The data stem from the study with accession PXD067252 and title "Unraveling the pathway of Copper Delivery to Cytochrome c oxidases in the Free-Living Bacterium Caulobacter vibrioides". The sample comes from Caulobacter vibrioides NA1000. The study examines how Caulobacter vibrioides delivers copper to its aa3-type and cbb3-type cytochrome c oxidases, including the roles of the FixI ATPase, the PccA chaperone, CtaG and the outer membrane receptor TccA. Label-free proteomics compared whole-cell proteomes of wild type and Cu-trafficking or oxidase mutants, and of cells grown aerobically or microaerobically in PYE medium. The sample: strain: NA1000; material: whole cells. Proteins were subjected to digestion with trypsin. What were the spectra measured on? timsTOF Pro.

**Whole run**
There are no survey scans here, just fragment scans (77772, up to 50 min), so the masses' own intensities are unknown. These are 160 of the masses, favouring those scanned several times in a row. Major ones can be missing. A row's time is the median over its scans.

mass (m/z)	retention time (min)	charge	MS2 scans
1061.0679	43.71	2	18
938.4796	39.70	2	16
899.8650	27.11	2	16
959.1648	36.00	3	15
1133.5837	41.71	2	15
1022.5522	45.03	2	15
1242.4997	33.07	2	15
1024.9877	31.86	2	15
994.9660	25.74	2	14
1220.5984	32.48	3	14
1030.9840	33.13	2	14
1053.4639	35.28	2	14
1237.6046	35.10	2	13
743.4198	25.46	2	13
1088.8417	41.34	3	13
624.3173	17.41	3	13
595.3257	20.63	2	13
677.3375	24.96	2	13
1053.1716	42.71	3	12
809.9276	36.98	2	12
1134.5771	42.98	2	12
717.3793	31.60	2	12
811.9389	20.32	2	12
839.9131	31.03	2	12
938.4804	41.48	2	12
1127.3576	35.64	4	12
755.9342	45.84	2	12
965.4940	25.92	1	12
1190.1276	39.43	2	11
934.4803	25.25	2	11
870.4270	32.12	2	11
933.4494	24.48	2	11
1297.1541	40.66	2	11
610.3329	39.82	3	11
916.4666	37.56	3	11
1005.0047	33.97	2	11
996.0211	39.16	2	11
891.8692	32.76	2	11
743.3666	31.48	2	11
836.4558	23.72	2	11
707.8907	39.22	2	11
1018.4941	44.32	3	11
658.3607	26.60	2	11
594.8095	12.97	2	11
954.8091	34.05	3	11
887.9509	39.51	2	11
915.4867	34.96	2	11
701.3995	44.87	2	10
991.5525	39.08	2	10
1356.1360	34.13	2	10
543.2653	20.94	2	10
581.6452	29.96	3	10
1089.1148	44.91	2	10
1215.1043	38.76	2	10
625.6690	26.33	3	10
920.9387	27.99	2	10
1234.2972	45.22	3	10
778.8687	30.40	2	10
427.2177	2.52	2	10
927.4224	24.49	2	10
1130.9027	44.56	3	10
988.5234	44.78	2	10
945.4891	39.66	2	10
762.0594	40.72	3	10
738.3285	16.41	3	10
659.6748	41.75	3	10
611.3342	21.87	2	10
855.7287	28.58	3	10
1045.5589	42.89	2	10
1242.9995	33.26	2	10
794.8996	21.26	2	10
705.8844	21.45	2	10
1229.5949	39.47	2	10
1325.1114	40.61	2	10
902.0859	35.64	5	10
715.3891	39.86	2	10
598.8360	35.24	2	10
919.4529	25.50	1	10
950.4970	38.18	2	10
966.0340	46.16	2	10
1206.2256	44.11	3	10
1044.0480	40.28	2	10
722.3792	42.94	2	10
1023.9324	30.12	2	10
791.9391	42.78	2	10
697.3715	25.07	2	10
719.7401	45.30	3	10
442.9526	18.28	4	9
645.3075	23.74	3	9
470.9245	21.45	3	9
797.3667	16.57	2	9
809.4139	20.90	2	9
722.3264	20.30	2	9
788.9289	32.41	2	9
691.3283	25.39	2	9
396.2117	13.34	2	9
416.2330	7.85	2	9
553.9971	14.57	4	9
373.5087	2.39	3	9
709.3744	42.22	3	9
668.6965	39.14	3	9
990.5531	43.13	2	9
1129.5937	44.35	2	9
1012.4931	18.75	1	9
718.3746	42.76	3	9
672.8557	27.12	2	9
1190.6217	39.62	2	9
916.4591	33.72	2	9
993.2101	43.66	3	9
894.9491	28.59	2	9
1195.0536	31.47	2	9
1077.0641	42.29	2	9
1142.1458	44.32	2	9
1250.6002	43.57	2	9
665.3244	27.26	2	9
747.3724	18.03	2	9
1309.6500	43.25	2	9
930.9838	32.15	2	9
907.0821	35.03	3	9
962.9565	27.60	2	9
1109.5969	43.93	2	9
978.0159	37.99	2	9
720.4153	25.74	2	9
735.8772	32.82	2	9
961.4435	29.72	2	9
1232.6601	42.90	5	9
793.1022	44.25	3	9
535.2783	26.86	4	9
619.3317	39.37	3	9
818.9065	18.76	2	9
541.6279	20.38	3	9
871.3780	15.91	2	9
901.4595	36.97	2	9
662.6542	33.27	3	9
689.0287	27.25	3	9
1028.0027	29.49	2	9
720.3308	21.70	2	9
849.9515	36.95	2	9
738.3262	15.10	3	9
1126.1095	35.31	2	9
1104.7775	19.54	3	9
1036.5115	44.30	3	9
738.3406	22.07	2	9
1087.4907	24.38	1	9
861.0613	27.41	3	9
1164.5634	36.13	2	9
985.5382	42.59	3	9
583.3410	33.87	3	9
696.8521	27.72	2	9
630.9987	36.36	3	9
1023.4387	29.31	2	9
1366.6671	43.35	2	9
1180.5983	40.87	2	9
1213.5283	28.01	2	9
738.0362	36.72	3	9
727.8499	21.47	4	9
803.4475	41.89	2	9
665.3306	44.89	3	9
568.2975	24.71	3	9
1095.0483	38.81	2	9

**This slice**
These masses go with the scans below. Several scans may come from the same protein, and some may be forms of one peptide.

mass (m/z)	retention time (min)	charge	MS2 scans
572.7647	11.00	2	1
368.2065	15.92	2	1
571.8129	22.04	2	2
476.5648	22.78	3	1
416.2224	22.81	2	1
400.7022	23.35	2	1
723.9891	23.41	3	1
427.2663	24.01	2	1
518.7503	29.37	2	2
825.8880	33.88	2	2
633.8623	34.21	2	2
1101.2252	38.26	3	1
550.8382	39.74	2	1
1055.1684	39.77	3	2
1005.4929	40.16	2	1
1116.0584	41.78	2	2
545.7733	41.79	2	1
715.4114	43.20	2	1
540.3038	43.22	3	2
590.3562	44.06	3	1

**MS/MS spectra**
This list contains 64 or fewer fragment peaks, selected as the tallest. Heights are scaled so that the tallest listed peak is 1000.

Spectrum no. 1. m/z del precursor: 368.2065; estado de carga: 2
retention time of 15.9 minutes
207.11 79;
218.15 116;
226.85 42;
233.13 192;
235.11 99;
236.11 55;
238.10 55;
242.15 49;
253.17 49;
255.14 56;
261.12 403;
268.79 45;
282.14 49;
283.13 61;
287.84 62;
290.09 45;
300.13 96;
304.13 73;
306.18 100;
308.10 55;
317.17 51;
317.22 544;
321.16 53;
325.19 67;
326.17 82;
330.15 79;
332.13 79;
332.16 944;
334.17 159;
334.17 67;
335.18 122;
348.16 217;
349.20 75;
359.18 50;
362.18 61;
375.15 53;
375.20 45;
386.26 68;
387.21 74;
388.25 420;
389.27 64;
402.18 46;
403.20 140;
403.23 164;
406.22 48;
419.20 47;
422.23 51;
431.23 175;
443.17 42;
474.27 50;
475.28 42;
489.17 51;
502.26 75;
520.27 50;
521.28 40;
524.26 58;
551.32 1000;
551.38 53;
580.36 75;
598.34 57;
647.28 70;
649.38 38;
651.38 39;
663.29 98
Annotated peaks: 218.15 is y2 +AK, 317.22 is y3 +V, 388.25 is y4 +A, 551.32 is y5 +Y, 348.16 is b3 +SPY, 419.20 is b4 +A, 330.15 is b3-H2O, 332.16 is int. PYA, 334.17 is int. YAV, 431.23 is int. PYAV
Best hit: SPYAVAK
Confidence in the match: 0.80
Could also be: other, 0.20

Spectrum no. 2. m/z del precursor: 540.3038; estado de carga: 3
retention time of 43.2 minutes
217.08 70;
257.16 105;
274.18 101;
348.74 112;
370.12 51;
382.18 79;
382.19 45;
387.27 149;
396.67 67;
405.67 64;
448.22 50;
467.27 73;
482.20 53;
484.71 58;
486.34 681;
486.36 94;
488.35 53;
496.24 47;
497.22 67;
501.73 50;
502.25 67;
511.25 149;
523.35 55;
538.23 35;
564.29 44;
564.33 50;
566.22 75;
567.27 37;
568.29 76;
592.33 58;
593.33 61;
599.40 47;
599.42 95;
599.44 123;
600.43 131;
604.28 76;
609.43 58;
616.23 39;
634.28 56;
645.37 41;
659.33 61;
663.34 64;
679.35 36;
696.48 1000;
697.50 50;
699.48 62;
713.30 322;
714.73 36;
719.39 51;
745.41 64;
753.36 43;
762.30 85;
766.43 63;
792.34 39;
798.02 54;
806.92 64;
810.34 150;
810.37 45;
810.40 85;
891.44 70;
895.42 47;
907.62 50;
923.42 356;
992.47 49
Annotated peaks: 274.18 is y2 +VR, 387.27 is y3 +I, 486.34 is y4 +V, 599.42 is y5 +I, 696.48 is y6 +P, 348.74 is y6^2+, 766.43 is y13^2+, 217.08 is b2 +SE, 566.22 is b5 +DPH, 713.30 is b6 +F, 810.34 is b7 +P, 405.67 is b7^2+, 923.42 is b8 +I, 257.16 is y2-NH3, 792.34 is b7-H2O, 396.67 is b7-H2O^2+, 501.73 is b9-H2O^2+, 497.22 is int. DPHF, 592.33 is int. PHFPI
Best hit: SEDPHFPIPIVIVR
Confidence in the match: 0.99
Could also be: n/a

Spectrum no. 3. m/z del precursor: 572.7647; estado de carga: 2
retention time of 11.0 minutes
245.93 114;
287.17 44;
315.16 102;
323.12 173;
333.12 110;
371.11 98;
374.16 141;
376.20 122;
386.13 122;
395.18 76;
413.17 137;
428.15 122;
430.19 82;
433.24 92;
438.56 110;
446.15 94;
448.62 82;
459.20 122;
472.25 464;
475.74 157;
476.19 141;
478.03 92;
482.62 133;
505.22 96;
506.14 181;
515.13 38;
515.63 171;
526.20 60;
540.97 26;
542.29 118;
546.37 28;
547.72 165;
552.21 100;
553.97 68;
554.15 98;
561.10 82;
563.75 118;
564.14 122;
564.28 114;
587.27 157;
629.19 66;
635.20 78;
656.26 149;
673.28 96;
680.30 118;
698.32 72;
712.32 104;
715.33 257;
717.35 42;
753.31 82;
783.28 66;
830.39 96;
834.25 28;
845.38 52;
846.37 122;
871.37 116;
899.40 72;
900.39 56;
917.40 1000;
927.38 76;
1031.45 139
Annotated peaks: 472.25 is y4, 587.27 is y5 +D, 715.33 is y6 +Q, 917.40 is y8 +SD, 459.20 is y8^2+, 1031.45 is y9 +N, 315.16 is b3 +LNS, 430.19 is b4 +D, 673.28 is b6 +QD, 698.32 is y6-NH3, 899.40 is y8-H2O, 413.17 is b4-NH3, 656.26 is b6-NH3, 753.31 is b7-NH3, 287.17 is a3, 563.75 is precursor-H2O^2+, 446.15 is int. SDQD
Best hit: LNSDQDPNNK
Confidence in the match: 0.99
Could also be: n/a

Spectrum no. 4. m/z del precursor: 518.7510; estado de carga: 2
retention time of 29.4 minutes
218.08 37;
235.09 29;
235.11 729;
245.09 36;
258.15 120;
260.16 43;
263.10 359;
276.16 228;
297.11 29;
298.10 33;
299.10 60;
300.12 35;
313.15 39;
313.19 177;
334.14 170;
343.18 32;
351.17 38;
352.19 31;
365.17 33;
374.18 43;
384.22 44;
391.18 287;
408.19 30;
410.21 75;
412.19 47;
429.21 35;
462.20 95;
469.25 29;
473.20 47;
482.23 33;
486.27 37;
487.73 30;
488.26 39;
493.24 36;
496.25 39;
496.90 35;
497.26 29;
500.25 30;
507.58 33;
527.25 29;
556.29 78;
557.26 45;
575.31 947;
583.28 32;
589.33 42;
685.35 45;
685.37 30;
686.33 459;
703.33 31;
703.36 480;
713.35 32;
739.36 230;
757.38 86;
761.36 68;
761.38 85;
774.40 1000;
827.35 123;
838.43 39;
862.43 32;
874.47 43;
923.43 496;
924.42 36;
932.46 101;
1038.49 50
Annotated peaks: 276.16 is y2 +EK, 391.18 is y3 +D, 575.31 is y5 +LA, 703.36 is y6 +Q, 352.19 is y6^2+, 774.40 is y7 +A, 263.10 is b2 +DF, 462.20 is b4 +AQ, 258.15 is y2-H2O, 685.35 is y6-H2O, 686.33 is y6-NH3, 343.18 is y6-H2O^2+, 757.38 is y7-NH3, 245.09 is b2-H2O, 235.11 is a2, 313.19 is int. AQL, 384.22 is int. AQLA
Best hit: DFAQLADEK
Confidence in the match: 0.99
Could also be: n/a

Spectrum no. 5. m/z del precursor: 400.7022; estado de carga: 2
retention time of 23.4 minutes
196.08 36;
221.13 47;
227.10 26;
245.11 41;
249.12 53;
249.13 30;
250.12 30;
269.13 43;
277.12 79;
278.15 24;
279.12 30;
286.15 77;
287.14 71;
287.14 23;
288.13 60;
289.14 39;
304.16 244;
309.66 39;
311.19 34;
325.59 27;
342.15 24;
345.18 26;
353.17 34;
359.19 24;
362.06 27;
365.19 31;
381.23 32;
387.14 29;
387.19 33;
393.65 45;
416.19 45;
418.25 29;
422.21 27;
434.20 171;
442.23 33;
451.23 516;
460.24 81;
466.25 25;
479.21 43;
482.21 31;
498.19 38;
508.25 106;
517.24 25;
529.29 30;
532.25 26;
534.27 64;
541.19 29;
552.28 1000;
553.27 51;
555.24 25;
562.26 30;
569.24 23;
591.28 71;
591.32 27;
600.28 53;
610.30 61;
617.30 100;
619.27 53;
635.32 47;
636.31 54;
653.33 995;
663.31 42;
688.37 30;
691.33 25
Annotated peaks: none made
Best hit: not identified

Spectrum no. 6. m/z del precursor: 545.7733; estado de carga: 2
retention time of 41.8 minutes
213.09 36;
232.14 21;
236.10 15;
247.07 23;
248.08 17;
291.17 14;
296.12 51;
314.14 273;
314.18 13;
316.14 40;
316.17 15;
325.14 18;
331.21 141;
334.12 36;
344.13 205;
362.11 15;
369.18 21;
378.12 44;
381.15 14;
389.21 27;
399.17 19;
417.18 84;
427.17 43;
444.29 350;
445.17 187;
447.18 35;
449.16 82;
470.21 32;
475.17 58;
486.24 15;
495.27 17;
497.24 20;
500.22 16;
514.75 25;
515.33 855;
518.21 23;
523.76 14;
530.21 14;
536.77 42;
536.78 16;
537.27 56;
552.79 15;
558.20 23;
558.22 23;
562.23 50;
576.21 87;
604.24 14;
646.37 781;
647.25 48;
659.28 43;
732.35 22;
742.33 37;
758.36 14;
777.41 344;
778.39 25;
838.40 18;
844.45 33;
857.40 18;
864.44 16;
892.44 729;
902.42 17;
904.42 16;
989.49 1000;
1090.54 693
Annotated peaks: none made
Best hit: unidentified

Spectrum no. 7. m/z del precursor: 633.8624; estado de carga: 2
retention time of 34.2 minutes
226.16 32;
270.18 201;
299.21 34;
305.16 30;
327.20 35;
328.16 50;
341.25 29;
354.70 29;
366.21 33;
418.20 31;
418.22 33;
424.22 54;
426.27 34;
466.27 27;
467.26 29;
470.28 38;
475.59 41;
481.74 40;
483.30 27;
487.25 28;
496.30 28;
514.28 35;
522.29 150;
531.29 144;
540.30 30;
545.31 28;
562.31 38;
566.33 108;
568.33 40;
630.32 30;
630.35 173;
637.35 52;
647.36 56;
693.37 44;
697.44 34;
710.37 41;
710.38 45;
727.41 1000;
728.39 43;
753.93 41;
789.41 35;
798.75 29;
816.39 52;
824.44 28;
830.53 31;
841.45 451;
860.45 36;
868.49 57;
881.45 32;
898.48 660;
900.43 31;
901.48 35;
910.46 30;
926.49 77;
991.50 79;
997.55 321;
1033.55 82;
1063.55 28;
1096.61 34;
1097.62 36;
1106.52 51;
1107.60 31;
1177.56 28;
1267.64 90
Annotated peaks: 418.20 is y3 +NER, 531.29 is y4 +L, 630.35 is y5 +V, 727.41 is y6 +P, 841.45 is y7 +N, 898.48 is y8 +G, 997.55 is y9 +V, 1096.61 is y10 +V, 270.18 is b3 +GIV, 426.27 is b5 +VG, 710.38 is y6-NH3, 881.45 is y8-NH3, 540.30 is y10-NH3^2+, 327.20 is int. VLN, 1097.62 is y10 isotope
Best hit: GIVVGNPVLNER
Confidence in the match: 0.99
Could also be: n/a

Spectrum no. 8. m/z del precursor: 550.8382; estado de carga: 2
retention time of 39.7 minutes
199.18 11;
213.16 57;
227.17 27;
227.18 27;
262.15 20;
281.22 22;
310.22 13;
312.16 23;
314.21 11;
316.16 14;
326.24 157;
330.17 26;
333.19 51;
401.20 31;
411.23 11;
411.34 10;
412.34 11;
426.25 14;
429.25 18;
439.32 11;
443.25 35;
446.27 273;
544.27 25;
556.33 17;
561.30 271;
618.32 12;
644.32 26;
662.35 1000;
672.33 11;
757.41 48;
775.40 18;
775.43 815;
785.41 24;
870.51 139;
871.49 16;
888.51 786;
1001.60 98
Annotated peaks: 262.15 is y2 +SR, 333.19 is y3 +A, 446.27 is y4 +I, 561.30 is y5 +D, 662.35 is y6 +T, 775.43 is y7 +L, 888.51 is y8 +L, 1001.60 is y9 +L, 213.16 is b2 +VL, 326.24 is b3 +L, 439.32 is b4 +L, 316.16 is y3-NH3, 429.25 is y4-NH3, 544.27 is y5-NH3, 644.32 is y6-H2O, 757.41 is y7-H2O, 870.51 is y8-H2O, 871.49 is y8-NH3, 199.18 is int. LL-CO, 227.18 is int. LL, 312.16 is int. LTD-H2O, 330.17 is int. LTD, 401.20 is int. TDIA, 443.25 is int. LLTD
Best hit: VLLLTDIASR
Confidence in the match: 0.99
Could also be: n/a

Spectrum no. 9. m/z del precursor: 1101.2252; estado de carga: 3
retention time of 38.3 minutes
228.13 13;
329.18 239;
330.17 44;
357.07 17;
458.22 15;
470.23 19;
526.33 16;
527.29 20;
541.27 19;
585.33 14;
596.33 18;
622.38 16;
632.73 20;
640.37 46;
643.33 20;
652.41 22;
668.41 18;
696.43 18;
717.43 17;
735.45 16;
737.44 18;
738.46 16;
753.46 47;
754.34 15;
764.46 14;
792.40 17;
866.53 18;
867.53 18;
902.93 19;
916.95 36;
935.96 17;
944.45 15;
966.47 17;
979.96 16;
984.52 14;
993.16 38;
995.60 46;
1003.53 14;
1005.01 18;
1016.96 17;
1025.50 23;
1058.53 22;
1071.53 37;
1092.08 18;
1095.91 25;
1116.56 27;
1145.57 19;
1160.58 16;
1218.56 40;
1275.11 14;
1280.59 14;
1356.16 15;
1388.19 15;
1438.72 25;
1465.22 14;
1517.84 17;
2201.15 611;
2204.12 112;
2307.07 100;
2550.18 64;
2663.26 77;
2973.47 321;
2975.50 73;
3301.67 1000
Annotated peaks: 470.23 is y4, 541.27 is y5 +A, 984.52 is y10, 1071.53 is y11 +S, 935.96 is y21^2+, 2307.07 is y25, 1218.56 is y26^2+ +E, 1275.11 is y27^2+ +L, 1388.19 is y29^2+ +LL, 1438.72 is y30^2+ +T, 2973.47 is y31 +P, 1025.50 is y32^3+ +T, 1058.53 is y33^3+ +V, 228.13 is b3 +GAV, 329.18 is b4 +T, 640.37 is b7 +PTL, 753.46 is b8 +L, 866.53 is b9 +L, 735.45 is b8-H2O, 867.53 is b9 isotope
Best hit: GAVTPTLLLEPHMANTGGGDVGAASASALTAHEGK
Confidence in the match: 0.90
Could also be: n/a

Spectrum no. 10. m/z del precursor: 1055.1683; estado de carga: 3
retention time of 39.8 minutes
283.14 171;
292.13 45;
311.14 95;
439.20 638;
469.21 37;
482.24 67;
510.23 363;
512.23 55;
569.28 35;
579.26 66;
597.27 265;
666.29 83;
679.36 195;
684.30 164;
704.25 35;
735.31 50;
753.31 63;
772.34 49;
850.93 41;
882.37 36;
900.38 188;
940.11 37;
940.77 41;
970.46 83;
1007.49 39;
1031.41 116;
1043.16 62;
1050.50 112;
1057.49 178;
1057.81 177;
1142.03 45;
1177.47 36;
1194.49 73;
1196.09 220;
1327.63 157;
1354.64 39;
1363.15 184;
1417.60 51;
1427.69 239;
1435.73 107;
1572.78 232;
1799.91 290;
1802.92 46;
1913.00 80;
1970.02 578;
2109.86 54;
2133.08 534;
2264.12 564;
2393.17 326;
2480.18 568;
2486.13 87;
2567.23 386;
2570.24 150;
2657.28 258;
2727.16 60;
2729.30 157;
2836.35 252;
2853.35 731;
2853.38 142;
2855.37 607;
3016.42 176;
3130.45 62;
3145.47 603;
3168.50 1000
Annotated peaks: 679.36 is y5, 1435.73 is y12, 1572.78 is y13 +H, 850.93 is y14^2+ +Q, 1799.91 is y15 +V, 1913.00 is y16 +L, 1970.02 is y17 +G, 2133.08 is y18 +Y, 2264.12 is y19 +M, 2393.17 is y20 +E, 2480.18 is y21 +S, 2567.23 is y22 +S, 1327.63 is y23^2+ +S, 1363.15 is y24^2+ +A, 2853.35 is y25 +Q, 3016.42 is y26 +Y, 311.14 is b2 +FY, 439.20 is b3 +Q, 510.23 is b4 +A, 597.27 is b5 +S, 684.30 is b6 +S, 900.38 is b8 +SE, 1031.41 is b9 +M, 1194.49 is b10 +Y, 1142.03 is b20^2+, 1354.64 is y24-NH3^2+, 2836.35 is y25-NH3, 579.26 is b5-H2O, 666.29 is b6-H2O, 753.31 is b7-H2O, 882.37 is b8-H2O, 283.14 is a2, 482.24 is a4, 569.28 is a5, 292.13 is int. YQ
Best hit: FYQASSSEMYGLVQHPIQSETTPFYPR
Confidence in the match: 0.99
Could also be: n/a

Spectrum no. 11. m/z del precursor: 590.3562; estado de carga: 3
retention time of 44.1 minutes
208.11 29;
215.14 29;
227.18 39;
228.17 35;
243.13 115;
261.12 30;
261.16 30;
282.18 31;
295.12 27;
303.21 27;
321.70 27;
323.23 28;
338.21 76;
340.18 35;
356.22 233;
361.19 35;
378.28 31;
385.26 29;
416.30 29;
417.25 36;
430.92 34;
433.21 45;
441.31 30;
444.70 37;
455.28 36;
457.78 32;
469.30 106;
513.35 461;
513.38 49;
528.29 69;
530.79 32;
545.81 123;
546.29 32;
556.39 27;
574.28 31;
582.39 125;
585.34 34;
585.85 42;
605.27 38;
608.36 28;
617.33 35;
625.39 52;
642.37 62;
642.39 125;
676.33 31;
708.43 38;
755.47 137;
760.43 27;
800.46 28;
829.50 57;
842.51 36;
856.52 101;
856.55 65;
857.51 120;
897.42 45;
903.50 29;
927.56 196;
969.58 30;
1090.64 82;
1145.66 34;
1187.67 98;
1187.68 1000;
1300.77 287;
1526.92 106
Annotated peaks: 303.21 is y2 +RK, 416.30 is y3 +I, 513.35 is y4 +P, 642.39 is y5 +E, 321.70 is y5^2+, 755.47 is y6 +L, 856.52 is y7 +T, 927.56 is y8 +A, 1090.64 is y9 +Y, 545.81 is y9^2+, 1187.67 is y10 +P, 1300.77 is y11 +L, 1526.92 is y13 +LL, 243.13 is b2 +IE, 356.22 is b3 +L, 469.30 is b4 +L, 582.39 is b5 +L, 842.51 is b7 +PY, 455.28 is y8-H2O^2+, 585.34 is y10-H2O^2+, 642.37 is y11-NH3^2+, 338.21 is b3-H2O, 215.14 is a2, 261.12 is int. PY, 546.29 is int. PYATL
Best hit: IELLLPYATLEPIRK
Confidence in the match: 0.99
Could also be: n/a

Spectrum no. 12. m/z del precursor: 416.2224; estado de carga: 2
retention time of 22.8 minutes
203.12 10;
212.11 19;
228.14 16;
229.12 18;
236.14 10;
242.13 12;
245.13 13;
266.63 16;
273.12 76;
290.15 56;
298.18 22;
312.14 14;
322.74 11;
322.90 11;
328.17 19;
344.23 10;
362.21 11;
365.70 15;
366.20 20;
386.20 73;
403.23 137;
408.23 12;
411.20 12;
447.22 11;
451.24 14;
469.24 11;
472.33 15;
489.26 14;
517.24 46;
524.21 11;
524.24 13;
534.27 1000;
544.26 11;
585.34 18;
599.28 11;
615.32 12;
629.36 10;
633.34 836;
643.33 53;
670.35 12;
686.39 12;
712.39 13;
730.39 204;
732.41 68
Annotated peaks: 290.15 is y2 +DR, 403.23 is y3 +I, 534.27 is y4 +M, 633.34 is y5 +V, 730.39 is y6 +P, 365.70 is y6^2+, 298.18 is b3 +TPV, 273.12 is y2-NH3, 386.20 is y3-NH3, 517.24 is y4-NH3, 615.32 is y5-H2O, 712.39 is y6-H2O, 411.20 is b4-H2O, 229.12 is int. ID, 245.13 is int. MI, 328.17 is int. PVM
Best hit: TPVMIDR
Confidence in the match: 0.99
Could also be: n/a

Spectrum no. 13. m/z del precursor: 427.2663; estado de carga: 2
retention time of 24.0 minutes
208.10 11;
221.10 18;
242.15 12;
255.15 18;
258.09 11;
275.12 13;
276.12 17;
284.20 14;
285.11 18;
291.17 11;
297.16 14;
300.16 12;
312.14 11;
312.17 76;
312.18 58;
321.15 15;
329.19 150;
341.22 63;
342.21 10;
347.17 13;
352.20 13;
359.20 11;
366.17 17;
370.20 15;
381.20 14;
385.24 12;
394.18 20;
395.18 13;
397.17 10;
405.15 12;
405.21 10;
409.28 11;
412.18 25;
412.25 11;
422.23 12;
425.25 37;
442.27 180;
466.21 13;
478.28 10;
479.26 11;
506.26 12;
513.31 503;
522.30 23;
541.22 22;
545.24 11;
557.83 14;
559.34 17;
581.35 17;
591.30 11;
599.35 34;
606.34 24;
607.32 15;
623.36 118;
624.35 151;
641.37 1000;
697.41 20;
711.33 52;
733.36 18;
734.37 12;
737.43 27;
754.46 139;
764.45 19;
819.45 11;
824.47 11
Annotated peaks: none made
Best hit: unassigned

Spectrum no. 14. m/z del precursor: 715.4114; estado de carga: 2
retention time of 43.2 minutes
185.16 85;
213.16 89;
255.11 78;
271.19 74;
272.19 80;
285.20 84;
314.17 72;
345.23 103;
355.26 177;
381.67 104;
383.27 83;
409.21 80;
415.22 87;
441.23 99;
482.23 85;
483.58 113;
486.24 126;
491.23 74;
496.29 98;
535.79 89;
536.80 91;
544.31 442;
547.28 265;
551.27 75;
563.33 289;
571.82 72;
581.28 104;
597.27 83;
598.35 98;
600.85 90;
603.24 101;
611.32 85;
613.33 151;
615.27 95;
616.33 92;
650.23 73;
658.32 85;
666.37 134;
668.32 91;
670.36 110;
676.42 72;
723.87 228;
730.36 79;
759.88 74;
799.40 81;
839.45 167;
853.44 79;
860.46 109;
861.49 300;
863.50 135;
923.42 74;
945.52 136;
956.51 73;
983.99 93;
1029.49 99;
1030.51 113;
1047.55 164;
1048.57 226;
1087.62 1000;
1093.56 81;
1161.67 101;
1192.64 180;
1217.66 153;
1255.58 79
Annotated peaks: 345.23 is y3 +GLR, 563.33 is y5 +AF, 676.42 is y6 +L, 861.49 is y9 +GGA, 1047.55 is y11 +GE, 1217.66 is y13 +GL, 213.16 is b2 +VI, 383.27 is b4 +GL, 571.82 is y12-H2O^2+
Best hit: VIGLGEGGALAFGLR
Confidence in the match: 0.90
Could also be: n/a

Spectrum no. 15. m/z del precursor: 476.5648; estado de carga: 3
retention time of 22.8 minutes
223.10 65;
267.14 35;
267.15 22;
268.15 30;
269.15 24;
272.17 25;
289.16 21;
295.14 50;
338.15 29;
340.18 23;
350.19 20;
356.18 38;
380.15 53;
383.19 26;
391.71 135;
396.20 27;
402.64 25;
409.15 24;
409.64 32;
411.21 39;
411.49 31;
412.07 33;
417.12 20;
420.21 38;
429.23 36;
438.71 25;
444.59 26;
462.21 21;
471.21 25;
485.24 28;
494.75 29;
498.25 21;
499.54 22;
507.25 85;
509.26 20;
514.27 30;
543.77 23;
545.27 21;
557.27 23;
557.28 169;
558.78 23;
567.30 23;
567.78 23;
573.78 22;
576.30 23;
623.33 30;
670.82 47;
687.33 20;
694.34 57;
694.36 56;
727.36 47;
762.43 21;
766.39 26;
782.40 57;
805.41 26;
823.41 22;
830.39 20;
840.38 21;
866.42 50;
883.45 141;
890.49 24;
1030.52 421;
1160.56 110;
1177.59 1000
Annotated peaks: 356.18 is y5^2+, 782.40 is y6 +A, 391.71 is y6^2+, 883.45 is y7 +T, 1030.52 is y8 +F, 1177.59 is y9 +F, 670.82 is y10^2+ +Y, 557.28 is y4-NH3, 694.34 is y5-NH3, 383.19 is y6-NH3^2+, 866.42 is y7-NH3, 507.25 is y8-NH3^2+, 1160.56 is y9-NH3, 223.10 is a2, 267.15 is int. FF-CO, 295.14 is int. FF, 338.15 is int. AHE
Best hit: SYFFTAHENRR
Confidence in the match: 0.99
Could also be: n/a

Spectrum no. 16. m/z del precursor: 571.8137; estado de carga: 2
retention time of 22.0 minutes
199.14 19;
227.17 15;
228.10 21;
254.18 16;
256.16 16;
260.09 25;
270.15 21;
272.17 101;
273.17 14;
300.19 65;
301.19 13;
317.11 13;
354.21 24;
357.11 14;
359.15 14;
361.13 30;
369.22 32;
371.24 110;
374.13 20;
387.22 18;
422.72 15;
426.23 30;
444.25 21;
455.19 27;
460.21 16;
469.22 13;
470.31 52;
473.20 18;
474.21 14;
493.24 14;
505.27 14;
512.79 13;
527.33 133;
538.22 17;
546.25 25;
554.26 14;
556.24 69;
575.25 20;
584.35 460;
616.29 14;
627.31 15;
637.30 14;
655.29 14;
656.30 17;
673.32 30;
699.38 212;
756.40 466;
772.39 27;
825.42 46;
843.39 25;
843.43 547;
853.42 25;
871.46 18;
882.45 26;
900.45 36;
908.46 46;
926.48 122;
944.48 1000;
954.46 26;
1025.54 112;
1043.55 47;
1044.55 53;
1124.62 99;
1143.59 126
Annotated peaks: 272.17 is y2 +PR, 371.24 is y3 +V, 470.31 is y4 +V, 527.33 is y5 +G, 584.35 is y6 +G, 699.38 is y7 +D, 756.40 is y8 +G, 843.43 is y9 +S, 944.48 is y10 +T, 1043.55 is y11 +V, 199.14 is b2 +VV, 300.19 is b3 +T, 387.22 is b4 +S, 444.25 is b5 +G, 616.29 is b7 +DG, 673.32 is b8 +G, 772.39 is b9 +V, 871.46 is b10 +V, 354.21 is y3-NH3, 825.42 is y9-H2O, 926.48 is y10-H2O, 1025.54 is y11-H2O, 369.22 is b4-H2O, 426.23 is b5-H2O, 260.09 is int. SGD, 361.13 is int. TSGD, 1044.55 is y11 isotope
Best hit: VVTSGDGGVVPR
Confidence in the match: 0.99
Could also be: n/a

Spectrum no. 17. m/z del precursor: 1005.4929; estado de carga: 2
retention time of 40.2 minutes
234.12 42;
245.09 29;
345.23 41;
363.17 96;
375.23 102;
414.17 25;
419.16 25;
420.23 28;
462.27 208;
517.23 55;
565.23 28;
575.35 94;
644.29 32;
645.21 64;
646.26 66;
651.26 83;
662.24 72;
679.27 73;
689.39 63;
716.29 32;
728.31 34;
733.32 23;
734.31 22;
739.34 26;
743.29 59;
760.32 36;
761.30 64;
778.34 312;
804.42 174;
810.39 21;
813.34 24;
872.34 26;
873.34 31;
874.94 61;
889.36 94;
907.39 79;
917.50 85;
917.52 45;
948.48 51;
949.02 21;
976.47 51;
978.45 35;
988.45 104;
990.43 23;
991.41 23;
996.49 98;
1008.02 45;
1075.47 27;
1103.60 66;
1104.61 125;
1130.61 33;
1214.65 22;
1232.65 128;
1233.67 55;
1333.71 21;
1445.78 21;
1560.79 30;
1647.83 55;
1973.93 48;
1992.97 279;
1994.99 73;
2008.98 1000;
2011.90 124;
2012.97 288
Annotated peaks: 375.23 is y3 +SIR, 462.27 is y4 +S, 575.35 is y5 +I, 689.39 is y6 +N, 804.42 is y7 +D, 917.50 is y8 +L, 1103.60 is y10 +VS, 1232.65 is y11 +E, 1445.78 is y13 +NV, 1560.79 is y14 +D, 1647.83 is y15 +S, 874.94 is y16^2+ +T, 948.48 is y17^2+ +F, 363.17 is b3 +NFT, 565.23 is b5 +SD, 679.27 is b6 +N, 778.34 is b7 +V, 907.39 is b8 +E, 1214.65 is y11-H2O, 245.09 is b2-NH3, 662.24 is b6-NH3, 760.32 is b7-H2O, 761.30 is b7-NH3, 889.36 is b8-H2O, 988.45 is b9-H2O, 1075.47 is b10-H2O, 234.12 is a2, 996.49 is precursor-H2O^2+
Best hit: NFTSDNVEVSLDNISSIR
Confidence in the match: 0.99
Could also be: n/a

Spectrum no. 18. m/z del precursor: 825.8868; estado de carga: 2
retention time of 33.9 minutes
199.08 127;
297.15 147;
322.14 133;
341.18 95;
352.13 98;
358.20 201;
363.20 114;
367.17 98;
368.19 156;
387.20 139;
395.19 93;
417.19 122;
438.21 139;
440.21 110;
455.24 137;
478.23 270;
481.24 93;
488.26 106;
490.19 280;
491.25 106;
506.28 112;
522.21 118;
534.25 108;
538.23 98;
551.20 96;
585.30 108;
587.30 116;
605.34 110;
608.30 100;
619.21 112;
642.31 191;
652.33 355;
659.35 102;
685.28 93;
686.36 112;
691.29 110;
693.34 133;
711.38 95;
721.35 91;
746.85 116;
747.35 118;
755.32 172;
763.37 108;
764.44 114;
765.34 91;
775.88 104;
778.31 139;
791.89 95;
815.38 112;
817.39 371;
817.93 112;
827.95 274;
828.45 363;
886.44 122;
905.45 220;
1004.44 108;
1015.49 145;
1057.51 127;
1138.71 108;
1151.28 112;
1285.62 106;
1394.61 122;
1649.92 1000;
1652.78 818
Annotated peaks: 652.33 is y6, 815.38 is y7 +Y, 886.44 is y8 +A, 1015.49 is y9 +E, 746.85 is y14^2+, 765.34 is b8, 363.20 is y3-H2O, 297.15 is b4-H2O, 368.19 is b5-H2O, 817.39 is precursor-NH3^2+, 747.35 is y14^2+ isotope
Best hit: TGVGASYEAYVDGAYK
Confidence in the match: 0.90
Could also be: n/a

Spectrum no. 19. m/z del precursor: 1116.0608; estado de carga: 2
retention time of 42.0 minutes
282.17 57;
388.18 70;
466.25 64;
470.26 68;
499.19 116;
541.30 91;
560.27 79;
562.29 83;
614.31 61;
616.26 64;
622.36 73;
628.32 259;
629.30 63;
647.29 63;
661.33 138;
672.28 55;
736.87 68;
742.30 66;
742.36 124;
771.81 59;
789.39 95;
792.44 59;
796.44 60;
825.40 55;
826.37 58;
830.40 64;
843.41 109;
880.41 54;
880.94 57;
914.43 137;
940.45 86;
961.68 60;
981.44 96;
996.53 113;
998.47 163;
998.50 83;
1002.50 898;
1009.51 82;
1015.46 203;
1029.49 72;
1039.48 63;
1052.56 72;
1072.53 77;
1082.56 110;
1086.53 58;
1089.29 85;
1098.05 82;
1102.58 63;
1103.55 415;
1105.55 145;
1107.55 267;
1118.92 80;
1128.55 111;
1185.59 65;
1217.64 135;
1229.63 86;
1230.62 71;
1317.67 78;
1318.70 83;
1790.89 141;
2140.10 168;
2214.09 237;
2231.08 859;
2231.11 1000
Annotated peaks: 560.27 is y4, 661.33 is y5 +T, 1002.50 is y8 +PPF, 1103.55 is y9 +T, 1317.67 is y11 +TI, 1009.51 is y17^2+, 628.32 is b5, 742.36 is b6 +N, 843.41 is b7 +T, 914.43 is b8 +A, 1015.46 is b9 +T, 1128.55 is b10 +I, 1229.63 is b11 +T, 1086.53 is y9-NH3, 736.87 is y13-NH3^2+, 825.40 is b7-H2O, 826.37 is b7-NH3, 998.47 is b9-NH3, 1107.55 is precursor-NH3^2+, 2231.11 is precursor, 388.18 is int. NTAT
Best hit: VNLDWNTATITPPFTQQER
Confidence in the match: 0.99
Could also be: n/a

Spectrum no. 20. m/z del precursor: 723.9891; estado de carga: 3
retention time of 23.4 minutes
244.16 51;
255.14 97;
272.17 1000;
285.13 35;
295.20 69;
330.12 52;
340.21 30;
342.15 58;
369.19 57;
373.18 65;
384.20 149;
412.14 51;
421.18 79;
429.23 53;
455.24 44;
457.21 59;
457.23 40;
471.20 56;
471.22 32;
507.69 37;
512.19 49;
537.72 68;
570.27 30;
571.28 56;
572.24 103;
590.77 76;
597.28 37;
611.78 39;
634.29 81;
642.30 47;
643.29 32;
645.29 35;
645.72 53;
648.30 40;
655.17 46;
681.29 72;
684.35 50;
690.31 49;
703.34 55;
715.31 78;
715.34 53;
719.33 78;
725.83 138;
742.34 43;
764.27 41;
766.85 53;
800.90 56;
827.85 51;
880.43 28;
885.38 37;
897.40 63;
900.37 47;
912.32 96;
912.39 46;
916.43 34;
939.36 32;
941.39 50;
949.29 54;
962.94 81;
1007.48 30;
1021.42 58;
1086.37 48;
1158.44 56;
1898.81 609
Annotated peaks: 272.17 is y2 +PR, 384.20 is b3 +VFH, 455.24 is b4 +A, 570.27 is b5 +D, 742.34 is b7 +AT, 1898.81 is b17, 255.14 is y2-NH3, 369.19 is y3-H2O, 941.39 is y8-NH3, 471.20 is y8-NH3^2+, 885.38 is y16-NH3^2+, 285.13 is int. FH, 457.21 is int. DRAN
Best hit: VFHADATHAFDDDRANDPR
Confidence in the match: 0.90
Could also be: n/a

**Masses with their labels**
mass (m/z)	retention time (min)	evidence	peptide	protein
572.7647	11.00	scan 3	LNSDQDPNNK	Glucoamylase (A0A0H3C8W2)
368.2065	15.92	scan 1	SPYAVAK (uncertain)	gmd, if the peptide is right
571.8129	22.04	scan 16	VVTSGDGGVVPR	mreC
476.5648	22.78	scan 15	SYFFTAHENRR	mreC
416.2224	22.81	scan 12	TPVMIDR	mreC
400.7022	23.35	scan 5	unassigned	-
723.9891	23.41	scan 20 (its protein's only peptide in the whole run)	VFHADATHAFDDDRANDPR	Dienelactone hydrolase-related protein (A0A0H3C4G2) (rests on one peptide)
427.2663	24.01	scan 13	unassigned	-
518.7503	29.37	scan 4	DFAQLADEK	mreC
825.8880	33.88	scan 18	TGVGASYEAYVDGAYK	Glucoamylase (A0A0H3C8W2)
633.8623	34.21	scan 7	GIVVGNPVLNER	mreC
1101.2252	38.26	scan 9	GAVTPTLLLEPHMANTGGGDVGAASASALTAHEGK	Glucoamylase (A0A0H3C8W2)
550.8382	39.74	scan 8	VLLLTDIASR	mreC
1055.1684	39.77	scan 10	FYQASSSEMYGLVQHPIQSETTPFYPR	gmd
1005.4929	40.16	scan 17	NFTSDNVEVSLDNISSIR	fliM
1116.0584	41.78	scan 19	VNLDWNTATITPPFTQQER	Glucoamylase (A0A0H3C8W2)
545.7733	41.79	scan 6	unassigned	-
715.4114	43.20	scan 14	VIGLGEGGALAFGLR	Conserved hypothetical cytosolic protein (A0A0H3C5N5)
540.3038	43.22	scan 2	SEDPHFPIPIVIVR	acrB5
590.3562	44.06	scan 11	IELLLPYATLEPIRK	fliM

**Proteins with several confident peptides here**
- Scans 3, 9, 18 and 19: 4 peptides of Glucoamylase (CCNA_02365, A0A0H3C8W2). These scans cover residues 33-48, 158-192, 463-481 and 550-559 of its 771 residues.
- Scans 4, 7, 8, 12, 15 and 16: 6 peptides of Cell shape-determining protein MreC (mreC, B8H610). These scans cover residues 81-91, 156-167, 183-199, 231-242 and 278-286 of its 346 residues.
- Scans 11 and 17: 2 peptides of Flagellar motor switch protein FliM (fliM, B8GXB5). These scans cover residues 110-127 and 254-268 of its 374 residues.